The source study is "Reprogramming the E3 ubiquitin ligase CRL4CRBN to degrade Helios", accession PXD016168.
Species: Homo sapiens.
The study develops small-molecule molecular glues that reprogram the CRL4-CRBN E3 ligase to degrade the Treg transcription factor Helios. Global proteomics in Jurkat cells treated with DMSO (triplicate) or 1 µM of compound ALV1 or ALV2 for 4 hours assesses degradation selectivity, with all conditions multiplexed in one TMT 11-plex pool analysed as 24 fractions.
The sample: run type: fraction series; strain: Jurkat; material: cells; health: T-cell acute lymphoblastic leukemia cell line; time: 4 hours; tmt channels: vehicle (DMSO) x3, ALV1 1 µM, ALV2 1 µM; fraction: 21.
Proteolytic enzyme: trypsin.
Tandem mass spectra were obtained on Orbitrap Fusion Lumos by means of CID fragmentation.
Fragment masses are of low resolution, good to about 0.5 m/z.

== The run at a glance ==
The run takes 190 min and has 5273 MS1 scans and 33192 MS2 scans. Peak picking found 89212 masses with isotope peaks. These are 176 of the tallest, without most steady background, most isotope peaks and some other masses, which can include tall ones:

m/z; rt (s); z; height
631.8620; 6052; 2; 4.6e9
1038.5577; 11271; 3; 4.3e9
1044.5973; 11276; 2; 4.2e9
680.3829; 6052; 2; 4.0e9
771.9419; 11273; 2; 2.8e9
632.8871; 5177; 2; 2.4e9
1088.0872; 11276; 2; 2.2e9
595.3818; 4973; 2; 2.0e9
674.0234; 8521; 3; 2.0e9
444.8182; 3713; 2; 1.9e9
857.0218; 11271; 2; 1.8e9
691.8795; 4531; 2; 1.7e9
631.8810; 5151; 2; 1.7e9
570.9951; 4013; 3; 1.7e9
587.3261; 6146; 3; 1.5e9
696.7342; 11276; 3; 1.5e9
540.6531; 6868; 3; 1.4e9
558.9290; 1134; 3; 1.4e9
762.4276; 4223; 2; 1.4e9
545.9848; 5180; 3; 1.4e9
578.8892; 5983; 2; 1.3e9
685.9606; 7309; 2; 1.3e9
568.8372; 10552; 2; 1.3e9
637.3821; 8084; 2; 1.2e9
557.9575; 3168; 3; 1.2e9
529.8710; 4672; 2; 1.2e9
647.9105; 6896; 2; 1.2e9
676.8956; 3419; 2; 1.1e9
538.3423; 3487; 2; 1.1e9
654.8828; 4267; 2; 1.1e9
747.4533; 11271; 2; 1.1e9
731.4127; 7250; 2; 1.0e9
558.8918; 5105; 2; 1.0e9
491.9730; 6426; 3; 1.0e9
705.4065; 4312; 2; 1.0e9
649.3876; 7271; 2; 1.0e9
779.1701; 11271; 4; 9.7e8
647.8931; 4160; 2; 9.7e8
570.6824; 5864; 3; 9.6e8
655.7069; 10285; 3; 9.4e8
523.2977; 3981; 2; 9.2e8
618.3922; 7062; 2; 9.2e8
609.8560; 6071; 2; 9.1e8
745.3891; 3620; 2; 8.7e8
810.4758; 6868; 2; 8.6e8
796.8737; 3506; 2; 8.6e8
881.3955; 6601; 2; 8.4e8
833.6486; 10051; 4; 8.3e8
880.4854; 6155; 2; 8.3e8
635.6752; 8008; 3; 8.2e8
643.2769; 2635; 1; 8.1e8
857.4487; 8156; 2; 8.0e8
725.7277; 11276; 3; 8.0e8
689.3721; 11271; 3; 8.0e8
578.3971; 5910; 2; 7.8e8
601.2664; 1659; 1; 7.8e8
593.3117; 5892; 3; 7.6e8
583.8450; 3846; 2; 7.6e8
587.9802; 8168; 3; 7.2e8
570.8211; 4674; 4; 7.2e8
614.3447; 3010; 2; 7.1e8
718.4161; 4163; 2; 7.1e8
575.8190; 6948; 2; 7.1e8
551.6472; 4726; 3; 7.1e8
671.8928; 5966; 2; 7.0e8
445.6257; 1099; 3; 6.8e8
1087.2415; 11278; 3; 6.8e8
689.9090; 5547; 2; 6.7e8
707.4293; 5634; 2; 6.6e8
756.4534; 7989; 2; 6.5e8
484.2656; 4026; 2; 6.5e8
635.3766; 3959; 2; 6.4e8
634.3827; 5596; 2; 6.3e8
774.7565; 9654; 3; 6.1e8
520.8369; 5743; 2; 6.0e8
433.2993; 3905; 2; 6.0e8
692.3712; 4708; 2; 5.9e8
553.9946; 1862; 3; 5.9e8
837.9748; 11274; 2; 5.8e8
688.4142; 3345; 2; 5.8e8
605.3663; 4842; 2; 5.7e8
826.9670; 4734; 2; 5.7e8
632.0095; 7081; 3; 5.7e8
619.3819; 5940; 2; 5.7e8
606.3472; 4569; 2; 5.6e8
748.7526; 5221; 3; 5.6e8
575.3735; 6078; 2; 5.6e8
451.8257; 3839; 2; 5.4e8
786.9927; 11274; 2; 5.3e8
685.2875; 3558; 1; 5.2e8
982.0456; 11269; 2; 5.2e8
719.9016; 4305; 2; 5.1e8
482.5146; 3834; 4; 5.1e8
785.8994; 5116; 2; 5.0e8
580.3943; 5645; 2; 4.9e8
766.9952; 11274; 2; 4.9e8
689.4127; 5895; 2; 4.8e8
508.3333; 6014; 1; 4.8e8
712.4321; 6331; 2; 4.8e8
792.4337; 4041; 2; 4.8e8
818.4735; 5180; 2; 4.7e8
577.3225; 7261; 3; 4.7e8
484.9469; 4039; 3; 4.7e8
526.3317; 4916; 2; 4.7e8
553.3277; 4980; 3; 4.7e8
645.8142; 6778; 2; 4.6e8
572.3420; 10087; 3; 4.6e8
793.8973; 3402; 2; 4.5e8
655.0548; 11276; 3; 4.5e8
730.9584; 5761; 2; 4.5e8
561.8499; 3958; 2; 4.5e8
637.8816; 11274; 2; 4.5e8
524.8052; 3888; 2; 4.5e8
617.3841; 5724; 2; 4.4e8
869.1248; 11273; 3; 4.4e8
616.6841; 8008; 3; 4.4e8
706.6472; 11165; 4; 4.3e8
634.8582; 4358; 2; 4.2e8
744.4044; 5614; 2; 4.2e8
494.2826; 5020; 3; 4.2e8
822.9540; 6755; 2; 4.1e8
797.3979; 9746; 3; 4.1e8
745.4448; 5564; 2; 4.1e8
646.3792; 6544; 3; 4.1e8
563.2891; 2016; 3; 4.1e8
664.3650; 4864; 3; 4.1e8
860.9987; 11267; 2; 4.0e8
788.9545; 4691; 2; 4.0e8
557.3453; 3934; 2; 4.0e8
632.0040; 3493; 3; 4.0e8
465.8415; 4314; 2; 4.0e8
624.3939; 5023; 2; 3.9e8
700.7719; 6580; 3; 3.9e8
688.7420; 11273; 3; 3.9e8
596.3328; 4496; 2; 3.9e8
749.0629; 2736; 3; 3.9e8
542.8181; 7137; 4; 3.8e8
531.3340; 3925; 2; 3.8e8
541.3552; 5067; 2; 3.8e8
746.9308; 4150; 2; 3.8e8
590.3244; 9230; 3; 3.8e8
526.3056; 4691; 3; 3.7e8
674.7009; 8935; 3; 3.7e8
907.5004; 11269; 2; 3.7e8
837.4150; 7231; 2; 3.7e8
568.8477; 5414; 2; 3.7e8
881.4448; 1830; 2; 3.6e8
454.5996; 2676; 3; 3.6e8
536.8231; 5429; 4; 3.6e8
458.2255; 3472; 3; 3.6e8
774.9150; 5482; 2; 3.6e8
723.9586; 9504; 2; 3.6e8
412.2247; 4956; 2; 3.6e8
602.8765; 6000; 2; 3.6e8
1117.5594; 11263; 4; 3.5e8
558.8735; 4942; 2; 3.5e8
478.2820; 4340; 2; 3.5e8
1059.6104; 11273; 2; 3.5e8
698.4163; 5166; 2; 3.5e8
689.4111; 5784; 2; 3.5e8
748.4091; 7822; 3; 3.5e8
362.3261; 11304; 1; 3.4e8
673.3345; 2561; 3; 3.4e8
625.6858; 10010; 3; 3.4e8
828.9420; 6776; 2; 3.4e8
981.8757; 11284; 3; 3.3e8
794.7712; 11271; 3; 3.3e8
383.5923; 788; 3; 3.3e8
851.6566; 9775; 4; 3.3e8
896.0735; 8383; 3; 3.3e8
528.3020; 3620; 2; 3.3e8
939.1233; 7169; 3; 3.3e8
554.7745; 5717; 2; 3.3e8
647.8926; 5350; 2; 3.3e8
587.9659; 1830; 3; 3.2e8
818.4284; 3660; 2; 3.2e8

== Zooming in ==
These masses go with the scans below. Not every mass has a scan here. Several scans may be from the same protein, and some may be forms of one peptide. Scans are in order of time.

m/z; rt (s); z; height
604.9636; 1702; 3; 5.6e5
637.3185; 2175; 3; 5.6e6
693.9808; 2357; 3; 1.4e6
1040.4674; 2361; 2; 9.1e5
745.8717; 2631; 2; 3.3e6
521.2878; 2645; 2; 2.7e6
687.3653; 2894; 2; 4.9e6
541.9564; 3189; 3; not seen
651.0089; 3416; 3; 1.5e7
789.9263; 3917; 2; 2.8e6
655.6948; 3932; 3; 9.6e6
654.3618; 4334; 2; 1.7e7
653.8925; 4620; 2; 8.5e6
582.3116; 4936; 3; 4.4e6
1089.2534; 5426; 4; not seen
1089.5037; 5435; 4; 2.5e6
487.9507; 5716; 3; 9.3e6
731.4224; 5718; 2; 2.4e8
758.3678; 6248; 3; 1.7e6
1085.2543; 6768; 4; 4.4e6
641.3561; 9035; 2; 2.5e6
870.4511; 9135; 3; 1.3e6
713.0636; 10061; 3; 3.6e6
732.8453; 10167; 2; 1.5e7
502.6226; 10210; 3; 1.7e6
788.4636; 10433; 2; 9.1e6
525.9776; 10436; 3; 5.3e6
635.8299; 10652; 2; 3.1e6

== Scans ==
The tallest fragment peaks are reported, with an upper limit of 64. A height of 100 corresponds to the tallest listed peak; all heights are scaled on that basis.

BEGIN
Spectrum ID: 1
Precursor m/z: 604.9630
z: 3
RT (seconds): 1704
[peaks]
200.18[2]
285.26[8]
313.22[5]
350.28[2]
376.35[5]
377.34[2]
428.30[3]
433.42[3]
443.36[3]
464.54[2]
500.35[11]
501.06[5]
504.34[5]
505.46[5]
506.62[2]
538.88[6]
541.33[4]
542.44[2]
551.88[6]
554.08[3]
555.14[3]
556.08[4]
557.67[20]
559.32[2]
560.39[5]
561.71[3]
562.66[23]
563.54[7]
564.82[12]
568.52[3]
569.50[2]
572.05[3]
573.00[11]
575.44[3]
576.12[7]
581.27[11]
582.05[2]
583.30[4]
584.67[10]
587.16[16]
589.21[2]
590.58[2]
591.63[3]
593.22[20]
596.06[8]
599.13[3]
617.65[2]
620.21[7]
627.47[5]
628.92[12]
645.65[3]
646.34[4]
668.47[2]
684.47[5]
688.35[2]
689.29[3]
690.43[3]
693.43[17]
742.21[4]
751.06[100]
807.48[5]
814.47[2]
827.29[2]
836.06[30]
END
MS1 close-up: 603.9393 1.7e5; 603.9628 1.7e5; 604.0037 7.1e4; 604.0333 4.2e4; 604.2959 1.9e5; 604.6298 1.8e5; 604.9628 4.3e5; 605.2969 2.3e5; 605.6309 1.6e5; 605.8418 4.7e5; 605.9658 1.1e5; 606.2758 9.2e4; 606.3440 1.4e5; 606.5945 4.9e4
Likeliest peptide: AAGIDEQENWHEGK[TMT6plex] - very high, 99%
Source protein: Cytosol aminopeptidase (LAP3, P28838)
Annotation:
m/z 200.18: b3
m/z 285.26: a4
m/z 313.22: b4
m/z 376.35: y1
m/z 428.30: b5
m/z 433.42: y2
m/z 500.35: y6^2+
m/z 562.66: y3
m/z 563.54: y3 iso1
m/z 564.82: y7^2+
m/z 628.92: y8^2+
m/z 693.43: y9^2+
m/z 751.06: y10^2+
m/z 814.47: b8
m/z 836.06: y12^2+

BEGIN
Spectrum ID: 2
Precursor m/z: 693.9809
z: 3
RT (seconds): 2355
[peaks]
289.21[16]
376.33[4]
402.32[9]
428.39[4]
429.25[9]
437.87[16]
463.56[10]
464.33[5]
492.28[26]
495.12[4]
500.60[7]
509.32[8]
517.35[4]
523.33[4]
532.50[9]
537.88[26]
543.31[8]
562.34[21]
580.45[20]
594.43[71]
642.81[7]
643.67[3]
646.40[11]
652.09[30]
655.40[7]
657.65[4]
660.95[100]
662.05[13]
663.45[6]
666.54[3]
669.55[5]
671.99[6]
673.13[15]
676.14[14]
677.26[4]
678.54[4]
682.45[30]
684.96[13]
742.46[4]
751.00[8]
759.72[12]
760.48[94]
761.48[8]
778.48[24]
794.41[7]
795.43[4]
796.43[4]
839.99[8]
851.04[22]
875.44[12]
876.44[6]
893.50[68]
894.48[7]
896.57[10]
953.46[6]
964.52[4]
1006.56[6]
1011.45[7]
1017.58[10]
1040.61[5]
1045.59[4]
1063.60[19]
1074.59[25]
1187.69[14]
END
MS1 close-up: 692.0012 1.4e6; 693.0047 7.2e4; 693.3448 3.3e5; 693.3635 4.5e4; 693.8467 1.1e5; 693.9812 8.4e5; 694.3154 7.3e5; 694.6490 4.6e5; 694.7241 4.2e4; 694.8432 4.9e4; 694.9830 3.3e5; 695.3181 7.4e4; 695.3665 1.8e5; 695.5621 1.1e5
Likeliest peptide: [TMT6plex]-ATDENPC[Carbamidomethyl]GIDSEC[Carbamidomethyl]INR - very high, 99%
Source protein: Histone-lysine N-methyltransferase, H3 lysine-36 specific (NSD1, Q96L73)
Annotation:
m/z 289.21: y2
m/z 402.32: y3 or b2
m/z 517.35: b3
m/z 523.33: y9-H2O^2+
m/z 532.50: y9^2+
m/z 537.88: b8^2+
m/z 562.34: y4
m/z 594.43: b9^2+
m/z 646.40: b4
m/z 652.09: b10^2+
m/z 660.95: y11^2+
m/z 742.46: b5-H2O
m/z 751.00: b12-H2O^2+
m/z 760.48: b5
m/z 778.48: y6
m/z 875.44: y7-H2O
m/z 893.50: y7
m/z 894.48: y7 iso1
m/z 896.57: b14^2+
m/z 953.46: b15^2+
m/z 1006.56: y8
m/z 1017.58: b7
m/z 1045.59: y9-H2O
m/z 1063.60: y9
m/z 1074.59: b8
m/z 1187.69: b9

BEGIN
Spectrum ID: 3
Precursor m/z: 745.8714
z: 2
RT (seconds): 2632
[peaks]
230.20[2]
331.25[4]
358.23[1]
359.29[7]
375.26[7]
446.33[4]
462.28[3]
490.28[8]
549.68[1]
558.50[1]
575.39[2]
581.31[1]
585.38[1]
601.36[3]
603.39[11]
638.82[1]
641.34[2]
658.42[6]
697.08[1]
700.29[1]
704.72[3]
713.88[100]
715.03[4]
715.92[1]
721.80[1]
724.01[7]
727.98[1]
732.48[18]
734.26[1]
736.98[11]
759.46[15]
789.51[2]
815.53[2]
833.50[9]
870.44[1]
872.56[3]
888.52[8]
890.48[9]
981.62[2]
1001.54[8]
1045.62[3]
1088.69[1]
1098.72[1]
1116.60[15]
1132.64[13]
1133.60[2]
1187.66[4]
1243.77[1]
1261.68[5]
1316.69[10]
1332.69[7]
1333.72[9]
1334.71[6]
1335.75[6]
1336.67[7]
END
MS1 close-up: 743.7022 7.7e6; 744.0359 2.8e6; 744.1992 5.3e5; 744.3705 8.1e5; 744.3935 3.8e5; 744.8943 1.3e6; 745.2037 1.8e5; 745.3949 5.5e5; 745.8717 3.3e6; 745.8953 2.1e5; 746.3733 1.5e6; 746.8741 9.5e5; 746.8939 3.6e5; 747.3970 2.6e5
Likeliest peptide: [TMT6plex]-EMLETGPEAER - very high, 99%
Source protein: Putative ATP-dependent DNA helicase DDX12 (DDX12P, Q92771) (or a close relative)
Annotation:
m/z 331.25: a1
m/z 359.29: b1
m/z 375.26: y3
m/z 462.28: a2
m/z 490.28: b2
m/z 575.39: a3
m/z 585.38: b3-H2O
m/z 601.36: y5
m/z 603.39: b3
m/z 641.34: y6-NH3
m/z 658.42: y6
m/z 732.48: b4
m/z 736.98: parent-H2O^2+
m/z 759.46: y7
m/z 815.53: b5-H2O
m/z 833.50: b5
m/z 870.44: y8-H2O
m/z 872.56: b6-H2O
m/z 888.52: y8
m/z 890.48: b6
m/z 1001.54: y9
m/z 1116.60: b8
m/z 1132.64: y10
m/z 1133.60: y10 iso1
m/z 1187.66: b9
m/z 1316.69: b10

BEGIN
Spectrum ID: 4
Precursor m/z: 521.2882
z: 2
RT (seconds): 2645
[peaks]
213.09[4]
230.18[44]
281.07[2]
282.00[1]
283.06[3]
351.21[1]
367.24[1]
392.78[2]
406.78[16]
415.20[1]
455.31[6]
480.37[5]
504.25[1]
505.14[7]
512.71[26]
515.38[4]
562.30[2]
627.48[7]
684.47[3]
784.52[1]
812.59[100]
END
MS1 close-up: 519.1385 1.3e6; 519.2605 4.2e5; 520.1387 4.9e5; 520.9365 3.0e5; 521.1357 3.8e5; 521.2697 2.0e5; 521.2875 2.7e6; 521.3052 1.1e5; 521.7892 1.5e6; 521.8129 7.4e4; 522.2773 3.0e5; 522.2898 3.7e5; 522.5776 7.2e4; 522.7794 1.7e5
Likeliest peptide: [TMT6plex]-HLFGQPN - very high, 99%
Source protein: Structural maintenance of chromosomes protein 2 (SMC2, O95347)
Annotation:
m/z 213.09: y2-NH3
m/z 230.18: y2
m/z 367.24: b1
m/z 406.78: b5^2+
m/z 455.31: b6^2+
m/z 480.37: b2
m/z 562.30: y5
m/z 627.48: b3
m/z 684.47: b4
m/z 812.59: b5

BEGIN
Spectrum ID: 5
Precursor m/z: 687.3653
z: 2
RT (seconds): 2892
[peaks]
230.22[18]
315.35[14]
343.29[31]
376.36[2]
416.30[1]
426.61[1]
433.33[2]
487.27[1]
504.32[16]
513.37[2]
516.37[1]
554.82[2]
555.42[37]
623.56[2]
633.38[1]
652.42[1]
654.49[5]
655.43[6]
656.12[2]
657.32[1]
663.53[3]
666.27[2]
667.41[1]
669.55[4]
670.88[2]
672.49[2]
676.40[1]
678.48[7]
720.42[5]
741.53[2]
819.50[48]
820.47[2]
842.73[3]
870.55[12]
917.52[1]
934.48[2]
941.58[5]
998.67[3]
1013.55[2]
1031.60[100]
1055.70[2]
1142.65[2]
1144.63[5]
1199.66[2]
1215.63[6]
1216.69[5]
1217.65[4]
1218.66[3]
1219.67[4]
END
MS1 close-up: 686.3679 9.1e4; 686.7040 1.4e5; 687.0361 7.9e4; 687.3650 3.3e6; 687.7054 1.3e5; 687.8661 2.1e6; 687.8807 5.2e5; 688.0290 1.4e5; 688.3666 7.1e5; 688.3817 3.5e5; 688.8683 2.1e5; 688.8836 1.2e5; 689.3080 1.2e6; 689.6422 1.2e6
Likeliest peptide: [TMT6plex]-LPDVSEAGGSGR - very high, 99%
Source protein: F-BAR domain only protein 1 (FCHO1, O14526)
Annotation:
m/z 315.35: a1
m/z 343.29: b1
m/z 376.36: y4
m/z 433.33: y5
m/z 504.32: y6
m/z 555.42: b3
m/z 654.49: b4
m/z 678.48: parent-H2O^2+
m/z 720.42: y8
m/z 741.53: b5
m/z 819.50: y9
m/z 820.47: y9 iso1
m/z 870.55: b6
m/z 934.48: y10
m/z 941.58: b7
m/z 998.67: b8
m/z 1013.55: y11-H2O
m/z 1031.60: y11
m/z 1055.70: b9
m/z 1142.65: b10
m/z 1199.66: b11

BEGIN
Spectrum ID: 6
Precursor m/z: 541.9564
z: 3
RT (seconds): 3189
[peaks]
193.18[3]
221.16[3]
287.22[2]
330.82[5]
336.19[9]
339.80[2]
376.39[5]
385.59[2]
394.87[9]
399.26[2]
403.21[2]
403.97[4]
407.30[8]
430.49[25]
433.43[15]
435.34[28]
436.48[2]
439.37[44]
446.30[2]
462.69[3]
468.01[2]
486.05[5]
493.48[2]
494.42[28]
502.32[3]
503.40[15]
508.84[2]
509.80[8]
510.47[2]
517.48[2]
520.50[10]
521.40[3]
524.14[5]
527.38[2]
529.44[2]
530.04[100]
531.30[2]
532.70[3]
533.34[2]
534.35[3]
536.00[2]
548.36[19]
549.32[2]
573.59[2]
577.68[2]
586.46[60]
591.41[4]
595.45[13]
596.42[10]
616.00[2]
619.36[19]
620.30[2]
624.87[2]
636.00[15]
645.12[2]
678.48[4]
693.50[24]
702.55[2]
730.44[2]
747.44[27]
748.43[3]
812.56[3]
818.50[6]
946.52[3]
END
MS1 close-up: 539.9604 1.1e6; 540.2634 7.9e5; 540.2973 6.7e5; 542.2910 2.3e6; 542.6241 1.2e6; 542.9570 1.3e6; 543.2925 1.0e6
Likeliest peptide: GYDVIAQAQSGTGK[TMT6plex] - very high, 99%
Source protein: Eukaryotic initiation factor 4A-I (EIF4A1, P60842) (or a close relative)
Annotation:
m/z 193.18: a2
m/z 221.16: b2
m/z 336.19: b3
m/z 376.39: y1
m/z 403.97: y6^2+
m/z 407.30: a4
m/z 430.49: y7-H2O^2+
m/z 433.43: y2
m/z 435.34: b4
m/z 436.48: b4 iso1
m/z 439.37: y7^2+
m/z 494.42: y8-H2O^2+
m/z 503.40: y8^2+
m/z 530.04: y9-H2O^2+
m/z 534.35: y3
m/z 548.36: b5
m/z 549.32: b5 iso1
m/z 586.46: y10-H2O^2+
m/z 591.41: y4
m/z 595.45: y10^2+
m/z 619.36: b6
m/z 620.30: b6 iso1
m/z 624.87: b13^2+
m/z 636.00: y11-H2O^2+
m/z 645.12: y11^2+
m/z 678.48: y5
m/z 693.50: y12-H2O^2+
m/z 747.44: b7
m/z 748.43: b7 iso1
m/z 818.50: b8
m/z 946.52: b9

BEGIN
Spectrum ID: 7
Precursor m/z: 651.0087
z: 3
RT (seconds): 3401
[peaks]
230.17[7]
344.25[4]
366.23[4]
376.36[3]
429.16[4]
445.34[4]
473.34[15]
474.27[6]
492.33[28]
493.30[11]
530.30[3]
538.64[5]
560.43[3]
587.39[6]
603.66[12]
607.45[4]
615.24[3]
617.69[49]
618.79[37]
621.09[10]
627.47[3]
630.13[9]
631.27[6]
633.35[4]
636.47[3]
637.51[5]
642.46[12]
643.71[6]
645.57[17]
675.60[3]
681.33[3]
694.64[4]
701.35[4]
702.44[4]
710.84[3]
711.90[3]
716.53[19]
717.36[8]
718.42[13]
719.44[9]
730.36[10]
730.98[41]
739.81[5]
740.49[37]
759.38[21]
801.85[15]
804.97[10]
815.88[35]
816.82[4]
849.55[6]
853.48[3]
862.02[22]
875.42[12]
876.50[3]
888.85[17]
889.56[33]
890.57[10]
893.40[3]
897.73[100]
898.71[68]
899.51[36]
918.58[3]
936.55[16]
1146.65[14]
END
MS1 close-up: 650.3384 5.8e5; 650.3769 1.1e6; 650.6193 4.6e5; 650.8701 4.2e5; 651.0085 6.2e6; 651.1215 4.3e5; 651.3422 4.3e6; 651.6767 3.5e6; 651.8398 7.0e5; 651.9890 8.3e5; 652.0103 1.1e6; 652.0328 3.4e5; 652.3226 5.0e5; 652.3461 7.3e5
Likeliest peptide: [TMT6plex]-NEGGEC[Carbamidomethyl]K[TMT6plex]PEGLFR - very high, 99%
Source protein: Mitotic checkpoint serine/threonine-protein kinase BUB1 (BUB1, O43683)
Annotation:
m/z 344.25: b1
m/z 445.34: a2
m/z 473.34: b2
m/z 492.33: y4
m/z 493.30: y4 iso1
m/z 530.30: b3
m/z 538.64: y7^2+
m/z 587.39: b4
m/z 617.69: b7^2+
m/z 716.53: b5
m/z 717.36: b5 iso1
m/z 718.42: y6
m/z 730.36: b9^2+
m/z 815.88: b11^2+
m/z 888.85: b12^2+

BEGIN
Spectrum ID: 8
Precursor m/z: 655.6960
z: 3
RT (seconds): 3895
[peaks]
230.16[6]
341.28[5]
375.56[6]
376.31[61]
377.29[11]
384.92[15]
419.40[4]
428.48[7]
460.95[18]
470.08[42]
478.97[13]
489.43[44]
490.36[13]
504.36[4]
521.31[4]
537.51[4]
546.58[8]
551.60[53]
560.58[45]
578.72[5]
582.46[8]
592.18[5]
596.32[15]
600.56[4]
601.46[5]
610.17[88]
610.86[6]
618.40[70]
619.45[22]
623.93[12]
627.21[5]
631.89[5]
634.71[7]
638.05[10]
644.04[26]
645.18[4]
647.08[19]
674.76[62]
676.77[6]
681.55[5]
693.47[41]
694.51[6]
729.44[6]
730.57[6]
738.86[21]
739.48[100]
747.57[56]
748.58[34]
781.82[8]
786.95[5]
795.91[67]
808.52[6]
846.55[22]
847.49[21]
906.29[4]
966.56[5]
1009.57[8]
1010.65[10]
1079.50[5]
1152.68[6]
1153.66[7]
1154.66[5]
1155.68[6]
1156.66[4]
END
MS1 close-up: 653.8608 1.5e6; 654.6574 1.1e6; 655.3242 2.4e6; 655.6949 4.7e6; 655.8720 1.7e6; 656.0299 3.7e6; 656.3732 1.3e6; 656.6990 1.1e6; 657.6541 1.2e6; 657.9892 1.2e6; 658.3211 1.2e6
Likeliest peptide: [TMT6plex]-GTGHVSSTYVEELK[TMT6plex] - very high, 99%
Source protein: Serine/threonine-protein phosphatase 4 regulatory subunit 3B (PPP4R3B, Q5MIZ7)
Annotation:
m/z 341.28: b5^2+
m/z 376.31: y1
m/z 377.29: y1 iso1
m/z 384.92: b6^2+
m/z 428.48: b7^2+
m/z 470.08: b8-H2O^2+
m/z 478.97: b8^2+
m/z 489.43: y2
m/z 490.36: y2 iso1
m/z 551.60: b9-H2O^2+
m/z 560.58: b9^2+ or y13^3+
m/z 582.46: b4
m/z 610.17: b10^2+
m/z 618.40: y3
m/z 619.45: y3 iso1
m/z 674.76: b11^2+
m/z 681.55: b5
m/z 729.44: y4-H2O
m/z 738.86: b12^2+
m/z 747.57: y4
m/z 748.58: y4 iso1
m/z 846.55: y5
m/z 1009.57: y6

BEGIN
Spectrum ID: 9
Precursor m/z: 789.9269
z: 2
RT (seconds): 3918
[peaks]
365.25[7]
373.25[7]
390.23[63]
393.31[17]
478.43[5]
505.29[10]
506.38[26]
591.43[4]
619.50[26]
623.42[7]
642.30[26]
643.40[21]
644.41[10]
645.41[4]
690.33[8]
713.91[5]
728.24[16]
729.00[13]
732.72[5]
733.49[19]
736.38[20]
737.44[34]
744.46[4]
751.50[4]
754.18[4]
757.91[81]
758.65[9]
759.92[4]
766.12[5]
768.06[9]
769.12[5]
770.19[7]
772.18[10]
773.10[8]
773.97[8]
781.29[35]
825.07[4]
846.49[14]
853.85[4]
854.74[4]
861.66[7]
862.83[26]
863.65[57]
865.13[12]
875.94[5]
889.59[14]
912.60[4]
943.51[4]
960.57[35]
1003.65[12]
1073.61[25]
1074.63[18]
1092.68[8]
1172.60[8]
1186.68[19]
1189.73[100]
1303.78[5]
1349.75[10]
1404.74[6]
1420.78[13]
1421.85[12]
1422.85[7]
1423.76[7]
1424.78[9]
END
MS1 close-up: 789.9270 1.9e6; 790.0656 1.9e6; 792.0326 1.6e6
Likeliest peptide: [TMT6plex]-YLINGVNAN[Deamidated]NTR - very high, 99%
Source protein: Structural maintenance of chromosomes protein 2 (SMC2, O95347)
Annotation:
m/z 365.25: a1
m/z 373.25: y3-NH3
m/z 390.23: y3
m/z 393.31: b1
m/z 478.43: a2
m/z 505.29: y4
m/z 506.38: b2
m/z 591.43: a3
m/z 619.50: b3
m/z 690.33: y6
m/z 733.49: b4
m/z 781.29: parent-H2O^2+
m/z 846.49: y8
m/z 861.66: a6
m/z 889.59: b6
m/z 943.51: y9-NH3
m/z 960.57: y9
m/z 1003.65: b7
m/z 1073.61: y10
m/z 1172.60: b9-NH3
m/z 1186.68: y11
m/z 1189.73: b9
m/z 1303.78: b10
m/z 1404.74: b11

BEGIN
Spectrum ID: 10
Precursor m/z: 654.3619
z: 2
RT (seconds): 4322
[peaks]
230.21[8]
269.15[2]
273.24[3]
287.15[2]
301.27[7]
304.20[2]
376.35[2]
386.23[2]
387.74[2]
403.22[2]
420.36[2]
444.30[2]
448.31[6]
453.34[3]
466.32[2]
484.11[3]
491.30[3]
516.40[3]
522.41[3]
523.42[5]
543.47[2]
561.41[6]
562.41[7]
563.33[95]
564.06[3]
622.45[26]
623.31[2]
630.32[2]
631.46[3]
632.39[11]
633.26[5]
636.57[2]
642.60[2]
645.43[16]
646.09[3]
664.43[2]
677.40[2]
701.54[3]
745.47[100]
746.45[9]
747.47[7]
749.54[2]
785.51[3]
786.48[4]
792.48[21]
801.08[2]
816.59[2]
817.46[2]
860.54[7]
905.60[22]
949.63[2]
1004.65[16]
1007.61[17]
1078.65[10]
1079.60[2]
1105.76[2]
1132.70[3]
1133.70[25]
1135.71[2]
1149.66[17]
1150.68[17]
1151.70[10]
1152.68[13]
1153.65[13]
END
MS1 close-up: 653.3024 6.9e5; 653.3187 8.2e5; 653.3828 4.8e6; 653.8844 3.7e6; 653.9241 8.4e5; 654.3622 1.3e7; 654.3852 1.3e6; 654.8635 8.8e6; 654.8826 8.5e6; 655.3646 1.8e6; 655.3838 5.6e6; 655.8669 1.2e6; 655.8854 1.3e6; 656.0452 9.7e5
Likeliest peptide: [TMT6plex]-AFDTQLVER - very high, 99%
Source protein: Death-inducer obliterator 1 (DIDO1, Q9BTC0)
Annotation:
m/z 273.24: a1
m/z 301.27: b1
m/z 304.20: y2
m/z 386.23: y3-NH3
m/z 420.36: a2
m/z 448.31: b2
m/z 516.40: y4
m/z 563.33: b3
m/z 645.43: parent-H2O^2+
m/z 664.43: b4
m/z 745.47: y6
m/z 746.45: y6 iso1
m/z 792.48: b5
m/z 860.54: y7
m/z 905.60: b6
m/z 1004.65: b7
m/z 1007.61: y8
m/z 1133.70: b8

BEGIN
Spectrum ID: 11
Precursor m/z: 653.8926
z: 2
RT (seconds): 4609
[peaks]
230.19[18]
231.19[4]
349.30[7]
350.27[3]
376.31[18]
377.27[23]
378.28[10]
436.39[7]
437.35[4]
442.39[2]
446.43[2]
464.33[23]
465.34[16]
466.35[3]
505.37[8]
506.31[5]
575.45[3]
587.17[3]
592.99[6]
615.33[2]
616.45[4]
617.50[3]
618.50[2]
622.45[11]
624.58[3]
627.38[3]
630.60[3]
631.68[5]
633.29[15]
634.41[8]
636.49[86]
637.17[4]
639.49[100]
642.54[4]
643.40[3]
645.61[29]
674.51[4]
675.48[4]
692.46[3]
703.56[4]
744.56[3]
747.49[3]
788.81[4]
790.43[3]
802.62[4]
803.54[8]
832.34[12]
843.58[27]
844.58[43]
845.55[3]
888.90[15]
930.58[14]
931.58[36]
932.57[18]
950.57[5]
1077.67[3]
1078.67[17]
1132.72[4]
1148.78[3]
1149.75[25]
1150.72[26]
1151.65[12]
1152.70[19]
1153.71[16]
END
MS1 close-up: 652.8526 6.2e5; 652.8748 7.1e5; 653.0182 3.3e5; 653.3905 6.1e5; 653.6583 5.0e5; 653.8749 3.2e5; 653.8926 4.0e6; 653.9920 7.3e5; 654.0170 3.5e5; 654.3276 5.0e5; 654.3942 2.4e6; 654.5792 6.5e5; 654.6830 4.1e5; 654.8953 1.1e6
Likeliest peptide: [TMT6plex]-FSPIQEK[TMT6plex] - high, 85%; [TMT6plex]-FSLPQEK[TMT6plex] - very low, 5%
More than one sequence is compatible with the scan.
Source protein: Mitotic checkpoint serine/threonine-protein kinase BUB1 (BUB1, O43683)
Annotation, taking the likeliest candidate:
m/z 349.30: a1
m/z 376.31: y1
m/z 377.27: b1
m/z 436.39: a2
m/z 446.43: b2-H2O
m/z 464.33: b2
m/z 505.37: y2
m/z 615.33: y3-H2O
m/z 616.45: y3-NH3
m/z 633.29: y3
m/z 634.41: y3 iso1
m/z 674.51: b4
m/z 802.62: b5
m/z 843.58: y5
m/z 930.58: y6
m/z 931.58: b6
m/z 932.57: b6 iso1

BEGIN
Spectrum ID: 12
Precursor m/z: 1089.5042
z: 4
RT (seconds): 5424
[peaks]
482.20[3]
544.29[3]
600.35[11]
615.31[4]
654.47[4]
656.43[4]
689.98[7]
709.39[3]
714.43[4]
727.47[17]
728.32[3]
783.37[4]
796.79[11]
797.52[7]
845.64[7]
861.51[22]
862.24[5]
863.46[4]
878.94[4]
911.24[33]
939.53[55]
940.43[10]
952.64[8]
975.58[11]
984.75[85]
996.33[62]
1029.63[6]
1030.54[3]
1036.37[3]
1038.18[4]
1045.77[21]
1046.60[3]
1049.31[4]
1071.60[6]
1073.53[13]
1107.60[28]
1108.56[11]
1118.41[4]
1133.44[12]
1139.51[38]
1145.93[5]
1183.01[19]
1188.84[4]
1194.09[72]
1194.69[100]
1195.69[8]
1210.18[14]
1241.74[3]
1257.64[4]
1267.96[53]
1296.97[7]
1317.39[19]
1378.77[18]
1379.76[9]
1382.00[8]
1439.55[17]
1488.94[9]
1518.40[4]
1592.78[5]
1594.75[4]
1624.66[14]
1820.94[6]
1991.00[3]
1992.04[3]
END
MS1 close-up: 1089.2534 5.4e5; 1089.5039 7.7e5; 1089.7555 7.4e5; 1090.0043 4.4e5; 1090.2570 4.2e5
Likeliest peptide: [TMT6plex]-HDSSAPDPAPDSADEVM[Oxidation]PEAVPEVASEPGLESASHPNVDR with an M+1 precursor - high, 90%
Source protein: Death-inducer obliterator 1 (DIDO1, Q9BTC0)
Annotation:
m/z 482.20: b2
m/z 600.35: y5
m/z 656.43: b4
m/z 689.98: y13^2+
m/z 709.39: b5-H2O
m/z 727.47: b5
m/z 728.32: b5 iso1
m/z 796.79: y23^3+ or b14^2+
m/z 845.64: y24^3+
m/z 861.51: b15^2+
m/z 911.24: b16^2+
m/z 939.53: b7
m/z 940.43: b7 iso1
m/z 975.58: b17-H2O^2+
m/z 984.75: b17^2+
m/z 996.33: y19^2+
m/z 1045.77: y20^2+
m/z 1107.60: b9
m/z 1108.56: b9 iso1
m/z 1133.44: b20^2+ or y33-H2O^3+
m/z 1139.51: y33^3+
m/z 1183.01: b21^2+
m/z 1194.09: y23^2+
m/z 1210.18: y35^3+
m/z 1267.96: y24^2+
m/z 1317.39: y25^2+
m/z 1378.77: y13
m/z 1379.76: y13 iso1
m/z 1382.00: y26^2+
m/z 1439.55: y27^2+
m/z 1488.94: b27^2+
m/z 1518.40: y29^2+
m/z 1592.78: b14
m/z 1594.75: y15
m/z 1624.66: y31^2+
m/z 1820.94: b16
m/z 1991.00: y19
m/z 1992.04: y19 iso1

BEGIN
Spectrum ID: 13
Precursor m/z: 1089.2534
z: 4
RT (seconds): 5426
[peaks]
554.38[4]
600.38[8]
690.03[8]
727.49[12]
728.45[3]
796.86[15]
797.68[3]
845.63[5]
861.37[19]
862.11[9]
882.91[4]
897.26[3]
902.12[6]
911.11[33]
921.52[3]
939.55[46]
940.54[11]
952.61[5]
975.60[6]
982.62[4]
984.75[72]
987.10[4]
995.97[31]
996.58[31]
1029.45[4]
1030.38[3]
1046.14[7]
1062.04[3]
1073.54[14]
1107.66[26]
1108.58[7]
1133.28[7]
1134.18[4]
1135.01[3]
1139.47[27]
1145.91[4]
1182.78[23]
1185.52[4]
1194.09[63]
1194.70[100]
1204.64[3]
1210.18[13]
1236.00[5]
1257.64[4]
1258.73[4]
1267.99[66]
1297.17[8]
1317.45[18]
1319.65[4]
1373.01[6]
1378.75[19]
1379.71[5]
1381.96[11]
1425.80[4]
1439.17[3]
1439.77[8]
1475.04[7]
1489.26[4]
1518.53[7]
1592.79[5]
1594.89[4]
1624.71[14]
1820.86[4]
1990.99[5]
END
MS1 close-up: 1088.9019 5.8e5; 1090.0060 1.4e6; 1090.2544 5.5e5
Likeliest peptide: [TMT6plex]-HDSSAPDPAPDSADEVM[Oxidation]PEAVPEVASEPGLESASHPNVDR - high, 90%
Source protein: Death-inducer obliterator 1 (DIDO1, Q9BTC0)
Annotation:
m/z 554.38: b9^2+
m/z 600.38: y5
m/z 690.03: y13^2+
m/z 727.49: b5
m/z 728.45: b5 iso1
m/z 796.86: b14^2+ or y23^3+
m/z 845.63: y24^3+
m/z 861.37: b15^2+
m/z 911.11: b16^2+
m/z 939.55: b7
m/z 940.54: b7 iso1
m/z 982.62: y9
m/z 984.75: b17^2+
m/z 995.97: y19^2+
m/z 1107.66: b9
m/z 1108.58: b9 iso1
m/z 1133.28: b20^2+
m/z 1139.47: y33^3+
m/z 1145.91: y22^2+
m/z 1182.78: b21^2+
m/z 1194.09: y23^2+
m/z 1204.64: b10
m/z 1210.18: y35^3+
m/z 1267.99: y24^2+
m/z 1317.45: y25^2+
m/z 1319.65: b11
m/z 1378.75: y13
m/z 1379.71: y13 iso1
m/z 1381.96: y26^2+
m/z 1439.17: y27^2+
m/z 1475.04: y28^2+
m/z 1518.53: y29^2+
m/z 1592.79: b14
m/z 1594.89: y15
m/z 1624.71: y31^2+
m/z 1820.86: b16
m/z 1990.99: y19

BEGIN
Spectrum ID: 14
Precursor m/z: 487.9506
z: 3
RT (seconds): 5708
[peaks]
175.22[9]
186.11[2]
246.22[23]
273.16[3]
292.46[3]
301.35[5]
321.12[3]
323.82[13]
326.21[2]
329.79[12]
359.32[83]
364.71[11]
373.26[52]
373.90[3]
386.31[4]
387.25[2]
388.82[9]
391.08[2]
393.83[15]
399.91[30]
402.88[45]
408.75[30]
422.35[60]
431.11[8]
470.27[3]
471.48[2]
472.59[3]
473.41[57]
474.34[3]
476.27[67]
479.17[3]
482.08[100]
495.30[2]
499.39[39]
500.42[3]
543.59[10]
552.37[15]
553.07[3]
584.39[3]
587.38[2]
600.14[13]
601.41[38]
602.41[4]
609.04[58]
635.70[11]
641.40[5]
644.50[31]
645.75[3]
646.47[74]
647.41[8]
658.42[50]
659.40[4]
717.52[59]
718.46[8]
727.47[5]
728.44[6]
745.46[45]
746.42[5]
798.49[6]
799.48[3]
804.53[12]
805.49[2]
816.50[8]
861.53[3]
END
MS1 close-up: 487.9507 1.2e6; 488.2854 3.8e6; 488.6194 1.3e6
Likeliest peptide: [TMT6plex]-GVLFASGQNLAR - very high, 99%
Source protein: Cytosol aminopeptidase (LAP3, P28838)
Annotation:
m/z 175.22: y1
m/z 246.22: y2
m/z 301.35: y5^2+
m/z 323.82: b4^2+
m/z 329.79: y6^2+
m/z 359.32: y3
m/z 373.26: y7^2+
m/z 386.31: b2
m/z 393.83: b6-H2O^2+
m/z 399.91: y8-H2O^2+
m/z 402.88: b6^2+
m/z 408.75: y8^2+
m/z 422.35: b7-H2O^2+
m/z 473.41: y4
m/z 474.34: y4 iso1
m/z 499.39: b3
m/z 500.42: b3 iso1
m/z 543.59: b9-H2O^2+
m/z 552.37: b9^2+
m/z 584.39: y5-NH3
m/z 600.14: b10-H2O^2+
m/z 601.41: y5
m/z 602.41: y5 iso1
m/z 609.04: b10^2+
m/z 635.70: b11-H2O^2+
m/z 641.40: y6-NH3
m/z 644.50: b11^2+
m/z 646.47: b4
m/z 647.41: b4 iso1
m/z 658.42: y6
m/z 659.40: y6 iso1
m/z 717.52: b5
m/z 718.46: b5 iso1
m/z 727.47: y7-H2O
m/z 728.44: y7-NH3
m/z 745.46: y7
m/z 746.42: y7 iso1
m/z 798.49: y8-H2O
m/z 804.53: b6
m/z 805.49: b6 iso1
m/z 816.50: y8
m/z 861.53: b7

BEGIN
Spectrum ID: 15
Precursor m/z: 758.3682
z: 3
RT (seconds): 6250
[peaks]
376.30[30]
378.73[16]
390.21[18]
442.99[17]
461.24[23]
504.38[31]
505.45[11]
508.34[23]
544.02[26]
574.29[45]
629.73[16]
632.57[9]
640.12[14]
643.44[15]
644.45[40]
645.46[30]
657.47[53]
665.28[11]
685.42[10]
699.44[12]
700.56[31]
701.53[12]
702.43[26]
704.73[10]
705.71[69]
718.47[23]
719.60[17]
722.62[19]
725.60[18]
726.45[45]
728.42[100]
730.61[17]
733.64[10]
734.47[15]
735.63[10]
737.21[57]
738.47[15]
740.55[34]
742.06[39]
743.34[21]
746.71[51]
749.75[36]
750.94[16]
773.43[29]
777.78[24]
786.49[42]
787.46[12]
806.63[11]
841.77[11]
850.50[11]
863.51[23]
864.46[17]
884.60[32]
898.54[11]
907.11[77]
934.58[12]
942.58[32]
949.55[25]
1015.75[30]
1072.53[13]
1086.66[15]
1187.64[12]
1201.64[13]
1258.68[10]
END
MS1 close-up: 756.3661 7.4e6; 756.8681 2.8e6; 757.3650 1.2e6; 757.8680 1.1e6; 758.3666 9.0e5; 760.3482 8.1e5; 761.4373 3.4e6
Likeliest peptide: [TMT6plex]-ENALVQMADGNQAQLAM[Oxidation]SH - very high, 99%
Source protein: Polypyrimidine tract-binding protein 1 (PTBP1, P26599)
Annotation:
m/z 390.21: y3
m/z 461.24: y4
m/z 508.34: y9^2+
m/z 574.29: y5
m/z 629.73: y12^2+ or b10^2+
m/z 657.47: b4
m/z 685.42: y6-NH3
m/z 702.43: y6
m/z 738.47: b5-H2O
m/z 742.06: b12-H2O^2+
m/z 773.43: y7
m/z 786.49: b13^2+
m/z 850.50: b14^2+
m/z 884.60: b6
m/z 907.11: b15^2+
m/z 942.58: b16^2+
m/z 1072.53: y10
m/z 1086.66: b8
m/z 1187.64: y11
m/z 1201.64: b9
m/z 1258.68: y12 or b10

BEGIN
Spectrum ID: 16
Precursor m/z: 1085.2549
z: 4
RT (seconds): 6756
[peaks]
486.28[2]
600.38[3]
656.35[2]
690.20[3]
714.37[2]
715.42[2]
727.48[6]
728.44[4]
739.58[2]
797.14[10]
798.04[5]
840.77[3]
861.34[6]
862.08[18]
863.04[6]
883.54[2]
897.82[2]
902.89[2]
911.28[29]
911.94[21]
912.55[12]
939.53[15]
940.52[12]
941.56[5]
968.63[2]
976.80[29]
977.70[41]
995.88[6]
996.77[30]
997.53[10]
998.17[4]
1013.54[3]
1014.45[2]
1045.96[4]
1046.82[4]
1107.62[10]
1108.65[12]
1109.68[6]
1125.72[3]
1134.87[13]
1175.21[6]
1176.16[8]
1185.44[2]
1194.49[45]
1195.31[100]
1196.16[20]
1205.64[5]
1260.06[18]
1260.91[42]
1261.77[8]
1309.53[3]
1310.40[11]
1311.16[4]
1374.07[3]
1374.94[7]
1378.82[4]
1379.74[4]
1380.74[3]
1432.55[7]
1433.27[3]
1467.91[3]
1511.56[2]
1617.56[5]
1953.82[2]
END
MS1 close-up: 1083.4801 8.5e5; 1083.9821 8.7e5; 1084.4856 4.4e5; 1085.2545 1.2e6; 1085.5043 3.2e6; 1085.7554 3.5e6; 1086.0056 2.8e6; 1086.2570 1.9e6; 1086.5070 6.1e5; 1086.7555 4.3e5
Compared with scan 13, the neutral mass is about 15.99 Da lighter. Shared peaks include scan 13's b5, b7, b9, b15^2+, y5, y19^2+ and y23^2+. Shifted by that mass, divided by the ion's charge: that scan's b17^2+ to 976.80, y24^2+ to 1260.06, y25^2+ to 1309.53.
Likeliest peptide: [TMT6plex]-HDSSAPDPAPDSADEVMPEAVPEVASEPGLESASHPNVDR - high, 90%
Source protein: Death-inducer obliterator 1 (DIDO1, Q9BTC0)
Annotation:
m/z 600.38: y5
m/z 656.35: b4
m/z 727.48: b5
m/z 728.44: b5 iso1
m/z 739.58: b13^2+
m/z 797.14: b14^2+
m/z 861.34: b15^2+
m/z 911.28: b16^2+ or a7
m/z 939.53: b7
m/z 976.80: b17^2+
m/z 995.88: y19^2+
m/z 1107.62: b9
m/z 1194.49: y23^2+
m/z 1260.06: y24^2+
m/z 1309.53: y25^2+

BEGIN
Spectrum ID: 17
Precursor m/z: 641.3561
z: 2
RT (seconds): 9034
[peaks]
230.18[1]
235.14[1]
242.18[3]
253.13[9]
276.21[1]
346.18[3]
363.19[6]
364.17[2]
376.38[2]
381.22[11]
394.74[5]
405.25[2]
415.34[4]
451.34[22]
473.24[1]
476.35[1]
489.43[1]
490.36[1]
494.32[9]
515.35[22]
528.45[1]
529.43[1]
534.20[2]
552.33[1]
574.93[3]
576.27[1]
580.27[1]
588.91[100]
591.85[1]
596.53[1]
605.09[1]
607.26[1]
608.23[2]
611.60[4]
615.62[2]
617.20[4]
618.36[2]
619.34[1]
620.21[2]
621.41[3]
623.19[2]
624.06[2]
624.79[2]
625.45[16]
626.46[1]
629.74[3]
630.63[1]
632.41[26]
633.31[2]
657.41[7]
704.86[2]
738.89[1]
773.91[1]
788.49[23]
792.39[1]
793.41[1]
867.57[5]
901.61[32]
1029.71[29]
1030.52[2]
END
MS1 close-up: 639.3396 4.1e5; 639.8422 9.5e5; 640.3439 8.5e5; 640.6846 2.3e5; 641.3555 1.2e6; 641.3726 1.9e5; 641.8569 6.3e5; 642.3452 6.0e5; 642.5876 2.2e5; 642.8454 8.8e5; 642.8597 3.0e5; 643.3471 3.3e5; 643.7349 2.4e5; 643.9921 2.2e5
Likeliest peptide: [TMT6plex]-GQPIYIQFS - very high, 99%
Source protein: Polypyrimidine tract-binding protein 1 (PTBP1, P26599)
Annotation:
m/z 253.13: y2
m/z 363.19: y3-H2O
m/z 381.22: y3
m/z 415.34: b2
m/z 494.32: y4 or b3-H2O
m/z 625.45: b4
m/z 626.46: b4 iso1
m/z 632.41: parent-H2O^2+
m/z 657.41: y5
m/z 788.49: b5
m/z 867.57: y7
m/z 901.61: b6
m/z 1029.71: b7
m/z 1030.52: b7 iso1

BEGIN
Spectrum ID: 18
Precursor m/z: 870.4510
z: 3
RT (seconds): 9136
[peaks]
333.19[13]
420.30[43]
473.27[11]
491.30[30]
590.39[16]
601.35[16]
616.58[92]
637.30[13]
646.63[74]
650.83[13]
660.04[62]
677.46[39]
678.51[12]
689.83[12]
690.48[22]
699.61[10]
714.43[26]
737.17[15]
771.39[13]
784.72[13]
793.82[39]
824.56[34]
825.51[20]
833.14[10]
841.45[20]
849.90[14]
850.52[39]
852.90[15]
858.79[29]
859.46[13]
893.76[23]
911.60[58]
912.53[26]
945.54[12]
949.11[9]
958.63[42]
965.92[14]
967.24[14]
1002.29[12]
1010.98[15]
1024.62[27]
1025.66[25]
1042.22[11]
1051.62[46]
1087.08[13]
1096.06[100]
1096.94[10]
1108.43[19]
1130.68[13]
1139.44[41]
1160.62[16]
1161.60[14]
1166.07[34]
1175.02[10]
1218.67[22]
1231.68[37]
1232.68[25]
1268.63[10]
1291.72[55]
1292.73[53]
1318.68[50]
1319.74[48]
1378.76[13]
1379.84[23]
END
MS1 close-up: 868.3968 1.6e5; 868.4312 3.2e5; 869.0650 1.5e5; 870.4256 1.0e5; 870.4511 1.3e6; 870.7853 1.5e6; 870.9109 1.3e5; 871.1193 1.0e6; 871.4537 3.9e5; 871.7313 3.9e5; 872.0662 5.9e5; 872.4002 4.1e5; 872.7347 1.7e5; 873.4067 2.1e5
Likeliest peptide: [TMT6plex]-AGDQLGSSSQASPGLLSFSVASASR - very high, 99%
Source protein: WD repeat-containing protein 81 (WDR81, Q562E7)
Annotation:
m/z 333.19: y3
m/z 420.30: y4
m/z 473.27: b3 or y5-H2O
m/z 491.30: y5
m/z 590.39: y6
m/z 601.35: b4
m/z 616.58: b11^2+
m/z 646.63: y13^2+
m/z 660.04: b12^2+
m/z 677.46: y7
m/z 678.51: y7 iso1
m/z 689.83: y14^2+
m/z 699.61: b13-H2O^2+
m/z 714.43: b5
m/z 737.17: b14^2+
m/z 771.39: b6
m/z 793.82: b15^2+
m/z 824.56: y8
m/z 825.51: y8 iso1
m/z 833.14: y17^2+
m/z 841.45: b7-NH3
m/z 849.90: b16^2+
m/z 893.76: b17^2+
m/z 911.60: y9
m/z 912.53: y9 iso1
m/z 945.54: b8
m/z 967.24: b18^2+
m/z 1024.62: y10
m/z 1096.06: b21^2+
m/z 1139.44: b22^2+
m/z 1160.62: b10
m/z 1161.60: b10 iso1
m/z 1175.02: b23^2+
m/z 1231.68: b11
m/z 1232.68: b11 iso1
m/z 1291.72: y13
m/z 1292.73: y13 iso1
m/z 1318.68: b12
m/z 1319.74: b12 iso1
m/z 1378.76: y14

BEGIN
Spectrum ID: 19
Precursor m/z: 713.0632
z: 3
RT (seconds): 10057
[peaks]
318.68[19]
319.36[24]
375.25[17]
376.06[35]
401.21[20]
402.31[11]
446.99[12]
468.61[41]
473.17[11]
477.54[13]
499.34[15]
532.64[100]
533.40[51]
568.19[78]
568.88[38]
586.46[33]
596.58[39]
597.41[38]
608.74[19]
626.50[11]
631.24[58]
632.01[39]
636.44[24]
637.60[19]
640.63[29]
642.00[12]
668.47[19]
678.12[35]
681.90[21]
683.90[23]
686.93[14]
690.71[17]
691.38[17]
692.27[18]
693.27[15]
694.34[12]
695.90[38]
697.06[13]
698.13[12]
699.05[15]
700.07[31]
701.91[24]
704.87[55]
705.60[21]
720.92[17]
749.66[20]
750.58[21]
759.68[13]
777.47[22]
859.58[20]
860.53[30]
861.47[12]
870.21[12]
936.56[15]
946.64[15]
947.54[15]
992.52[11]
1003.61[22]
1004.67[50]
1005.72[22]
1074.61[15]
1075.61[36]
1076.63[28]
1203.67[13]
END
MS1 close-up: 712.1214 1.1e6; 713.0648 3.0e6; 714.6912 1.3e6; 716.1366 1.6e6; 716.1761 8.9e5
Likeliest peptide: [TMT6plex]-GLVHIWQAGSFPITPER - very high, 99%
Source protein: Alsin (ALS2, Q96Q42)
Annotation:
m/z 318.68: b4^2+
m/z 375.25: b5^2+
m/z 401.21: y3
m/z 468.61: b6^2+
m/z 499.34: b3
m/z 532.64: b7^2+
m/z 568.19: b8^2+
m/z 596.58: b9^2+
m/z 636.44: b4
m/z 749.66: b5
m/z 859.58: y7
m/z 946.64: y8
m/z 1003.61: y9
m/z 1074.61: y10

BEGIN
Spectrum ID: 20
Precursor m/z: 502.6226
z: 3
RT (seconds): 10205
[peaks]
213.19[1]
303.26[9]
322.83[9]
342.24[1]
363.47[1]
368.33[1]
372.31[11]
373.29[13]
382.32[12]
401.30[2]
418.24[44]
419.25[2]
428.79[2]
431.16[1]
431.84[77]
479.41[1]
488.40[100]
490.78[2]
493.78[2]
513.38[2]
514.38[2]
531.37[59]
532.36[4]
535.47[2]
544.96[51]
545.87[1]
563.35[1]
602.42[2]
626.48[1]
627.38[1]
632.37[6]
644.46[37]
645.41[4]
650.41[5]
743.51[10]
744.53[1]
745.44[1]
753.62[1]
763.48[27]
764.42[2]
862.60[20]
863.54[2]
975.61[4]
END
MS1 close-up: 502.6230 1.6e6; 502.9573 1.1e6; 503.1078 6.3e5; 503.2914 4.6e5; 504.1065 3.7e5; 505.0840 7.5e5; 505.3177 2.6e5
Likeliest peptide: [TMT6plex]-DFASIVLLDQR - very high, 99%
Source protein: Putative ATP-dependent DNA helicase DDX12 (DDX12P, Q92771) (or a close relative)
Annotation:
m/z 303.26: y2
m/z 322.83: y5^2+
m/z 372.31: y6^2+
m/z 373.29: b5-H2O^2+
m/z 382.32: b5^2+
m/z 401.30: y3-NH3
m/z 418.24: y3
m/z 419.25: y3 iso1
m/z 431.84: b6^2+
m/z 488.40: b7^2+
m/z 514.38: y4-NH3
m/z 531.37: y4
m/z 532.36: y4 iso1
m/z 544.96: b8^2+
m/z 632.37: b4-H2O
m/z 644.46: y5
m/z 645.41: y5 iso1
m/z 650.41: b4
m/z 743.51: y6
m/z 744.53: y6 iso1
m/z 763.48: b5
m/z 764.42: b5 iso1
m/z 862.60: b6
m/z 863.54: b6 iso1
m/z 975.61: b7

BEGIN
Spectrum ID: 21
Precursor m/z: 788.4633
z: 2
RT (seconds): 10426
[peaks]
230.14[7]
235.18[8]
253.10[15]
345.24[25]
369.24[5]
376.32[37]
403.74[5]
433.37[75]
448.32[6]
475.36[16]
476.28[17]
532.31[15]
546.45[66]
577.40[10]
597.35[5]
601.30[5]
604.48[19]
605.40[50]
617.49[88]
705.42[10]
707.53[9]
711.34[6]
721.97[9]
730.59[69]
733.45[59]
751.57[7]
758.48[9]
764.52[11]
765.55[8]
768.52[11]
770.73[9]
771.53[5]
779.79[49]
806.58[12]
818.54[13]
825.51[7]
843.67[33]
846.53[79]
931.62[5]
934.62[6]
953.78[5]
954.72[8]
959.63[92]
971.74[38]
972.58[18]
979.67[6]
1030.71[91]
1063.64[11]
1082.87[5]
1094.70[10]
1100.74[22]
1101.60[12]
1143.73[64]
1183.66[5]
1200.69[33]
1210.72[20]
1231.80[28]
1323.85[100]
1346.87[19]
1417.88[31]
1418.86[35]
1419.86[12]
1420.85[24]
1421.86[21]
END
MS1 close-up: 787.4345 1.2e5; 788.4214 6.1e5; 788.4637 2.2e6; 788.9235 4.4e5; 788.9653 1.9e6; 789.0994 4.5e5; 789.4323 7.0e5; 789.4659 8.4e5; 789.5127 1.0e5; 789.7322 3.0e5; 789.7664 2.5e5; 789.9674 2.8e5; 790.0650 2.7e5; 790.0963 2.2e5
Likeliest peptide: [TMT6plex]-DMEQLLALGK[TMT6plex] - very high, 99%
Source protein: Putative ATP-dependent DNA helicase DDX12 (DDX12P, Q92771) (or a close relative)
Annotation:
m/z 345.24: b1
m/z 376.32: y1
m/z 433.37: y2
m/z 448.32: a2
m/z 476.28: b2
m/z 546.45: y3
m/z 577.40: a3
m/z 605.40: b3
m/z 617.49: y4
m/z 705.42: a4
m/z 730.59: y5
m/z 733.45: b4
m/z 779.79: parent-H2O^2+
m/z 818.54: a5
m/z 843.67: y6
m/z 846.53: b5
m/z 931.62: a6
m/z 953.78: y7-H2O
m/z 954.72: y7-NH3
m/z 959.63: b6
m/z 971.74: y7
m/z 972.58: y7 iso1
m/z 1030.71: b7
m/z 1082.87: y8-H2O
m/z 1100.74: y8
m/z 1101.60: y8 iso1
m/z 1143.73: b8
m/z 1183.66: b9-NH3
m/z 1200.69: b9
m/z 1231.80: y9

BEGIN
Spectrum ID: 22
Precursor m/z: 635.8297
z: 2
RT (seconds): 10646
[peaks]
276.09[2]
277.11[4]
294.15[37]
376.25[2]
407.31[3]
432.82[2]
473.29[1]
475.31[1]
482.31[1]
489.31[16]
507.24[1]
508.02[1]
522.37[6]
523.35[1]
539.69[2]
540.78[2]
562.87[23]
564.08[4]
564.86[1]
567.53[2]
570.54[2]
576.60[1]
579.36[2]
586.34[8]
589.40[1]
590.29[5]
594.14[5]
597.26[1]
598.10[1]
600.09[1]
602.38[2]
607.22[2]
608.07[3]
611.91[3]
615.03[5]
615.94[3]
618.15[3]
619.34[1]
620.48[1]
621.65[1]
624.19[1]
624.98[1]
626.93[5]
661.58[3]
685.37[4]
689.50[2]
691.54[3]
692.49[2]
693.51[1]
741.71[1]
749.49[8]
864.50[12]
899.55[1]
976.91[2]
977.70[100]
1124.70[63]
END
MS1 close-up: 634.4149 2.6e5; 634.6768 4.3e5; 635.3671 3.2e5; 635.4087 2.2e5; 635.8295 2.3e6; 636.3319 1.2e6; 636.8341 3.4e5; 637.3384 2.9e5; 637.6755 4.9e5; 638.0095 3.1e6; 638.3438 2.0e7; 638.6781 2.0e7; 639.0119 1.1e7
Likeliest peptide: [TMT6plex]-DQIYDIFQ - very high, 99%
Source protein: Eukaryotic initiation factor 4A-I (EIF4A1, P60842)
Annotation:
m/z 277.11: y2-NH3
m/z 294.15: y2
m/z 407.31: y3
m/z 522.37: y4
m/z 523.35: y4 iso1
m/z 586.34: b3
m/z 626.93: parent-H2O^2+
m/z 685.37: y5
m/z 749.49: b4
m/z 864.50: b5
m/z 977.70: b6
m/z 1124.70: b7

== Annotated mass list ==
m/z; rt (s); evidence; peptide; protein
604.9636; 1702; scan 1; AAGIDEQENWHEGK[TMT6plex]; LAP3
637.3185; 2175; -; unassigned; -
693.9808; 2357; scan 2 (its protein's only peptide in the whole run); [TMT6plex]-ATDENPC[Carbamidomethyl]GIDSEC[Carbamidomethyl]INR; NSD1 (rests on one peptide)
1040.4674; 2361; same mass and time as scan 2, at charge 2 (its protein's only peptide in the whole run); [TMT6plex]-ATDENPC[Carbamidomethyl]GIDSEC[Carbamidomethyl]INR; NSD1 (rests on one peptide)
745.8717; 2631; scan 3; [TMT6plex]-EMLETGPEAER; DDX12P (or a close relative)
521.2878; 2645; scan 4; [TMT6plex]-HLFGQPN; SMC2
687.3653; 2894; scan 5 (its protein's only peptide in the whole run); [TMT6plex]-LPDVSEAGGSGR; FCHO1 (rests on one peptide)
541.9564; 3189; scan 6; GYDVIAQAQSGTGK[TMT6plex]; EIF4A1 (or a close relative)
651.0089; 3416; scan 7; [TMT6plex]-NEGGEC[Carbamidomethyl]K[TMT6plex]PEGLFR; BUB1
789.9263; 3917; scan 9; [TMT6plex]-YLINGVNAN[Deamidated]NTR; SMC2
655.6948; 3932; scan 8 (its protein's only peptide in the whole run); [TMT6plex]-GTGHVSSTYVEELK[TMT6plex]; PPP4R3B (rests on one peptide)
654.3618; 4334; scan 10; [TMT6plex]-AFDTQLVER; DIDO1
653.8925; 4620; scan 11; [TMT6plex]-FSPIQEK[TMT6plex]; BUB1
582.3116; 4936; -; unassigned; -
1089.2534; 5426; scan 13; [TMT6plex]-HDSSAPDPAPDSADEVM[Oxidation]PEAVPEVASEPGLESASHPNVDR; DIDO1
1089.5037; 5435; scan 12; [TMT6plex]-HDSSAPDPAPDSADEVM[Oxidation]PEAVPEVASEPGLESASHPNVDR with an M+1 precursor; DIDO1
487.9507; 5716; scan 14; [TMT6plex]-GVLFASGQNLAR; LAP3
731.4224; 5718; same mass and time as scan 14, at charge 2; [TMT6plex]-GVLFASGQNLAR; LAP3
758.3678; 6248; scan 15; [TMT6plex]-ENALVQMADGNQAQLAM[Oxidation]SH; PTBP1
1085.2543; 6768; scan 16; [TMT6plex]-HDSSAPDPAPDSADEVMPEAVPEVASEPGLESASHPNVDR; DIDO1
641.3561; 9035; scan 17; [TMT6plex]-GQPIYIQFS; PTBP1
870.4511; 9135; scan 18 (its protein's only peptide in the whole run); [TMT6plex]-AGDQLGSSSQASPGLLSFSVASASR; WDR81 (rests on one peptide)
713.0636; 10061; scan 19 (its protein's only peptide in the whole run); [TMT6plex]-GLVHIWQAGSFPITPER; ALS2 (rests on one peptide)
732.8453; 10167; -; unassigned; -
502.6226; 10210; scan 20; [TMT6plex]-DFASIVLLDQR; DDX12P (or a close relative)
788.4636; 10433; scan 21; [TMT6plex]-DMEQLLALGK[TMT6plex]; DDX12P (or a close relative)
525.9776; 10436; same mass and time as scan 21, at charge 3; [TMT6plex]-DMEQLLALGK[TMT6plex]; DDX12P (or a close relative)
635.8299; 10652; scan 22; [TMT6plex]-DQIYDIFQ; EIF4A1

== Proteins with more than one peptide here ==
- Scans 1 and 14: 2 peptides of Cytosol aminopeptidase (LAP3, P28838). These scans cover residues 105-118 and 189-200 of its 519 residues.
- Scans 3, 20 and 21: 3 peptides of Putative ATP-dependent DNA helicase DDX12 (DDX12P, Q92771). These scans cover residues 195-205, 355-364 and 873-883 of its 950 residues. Each could also come from a close relative.
- Scans 4 and 9: 2 peptides of Structural maintenance of chromosomes protein 2 (SMC2, O95347). These scans cover residues 115-126 and 946-952 of its 1197 residues.
- Scans 6 and 22: 2 peptides of Eukaryotic initiation factor 4A-I (EIF4A1, P60842). These scans cover residues 69-82 and 194-201 of its 406 residues. 1 of the peptides could also come from a close relative.
- Scans 7 and 11: 2 peptides of Mitotic checkpoint serine/threonine-protein kinase BUB1 (BUB1, O43683). These scans cover residues 654-660 and 1008-1020 of its 1085 residues.
- Scans 10, 12, 13 and 16: 2 peptides of Death-inducer obliterator 1 (DIDO1, Q9BTC0). These scans cover residues 887-926 and 1396-1404 of its 2240 residues.
- Scans 15 and 17: 2 peptides of Polypyrimidine tract-binding protein 1 (PTBP1, P26599). These scans cover residues 123-131 and 401-419 of its 557 residues.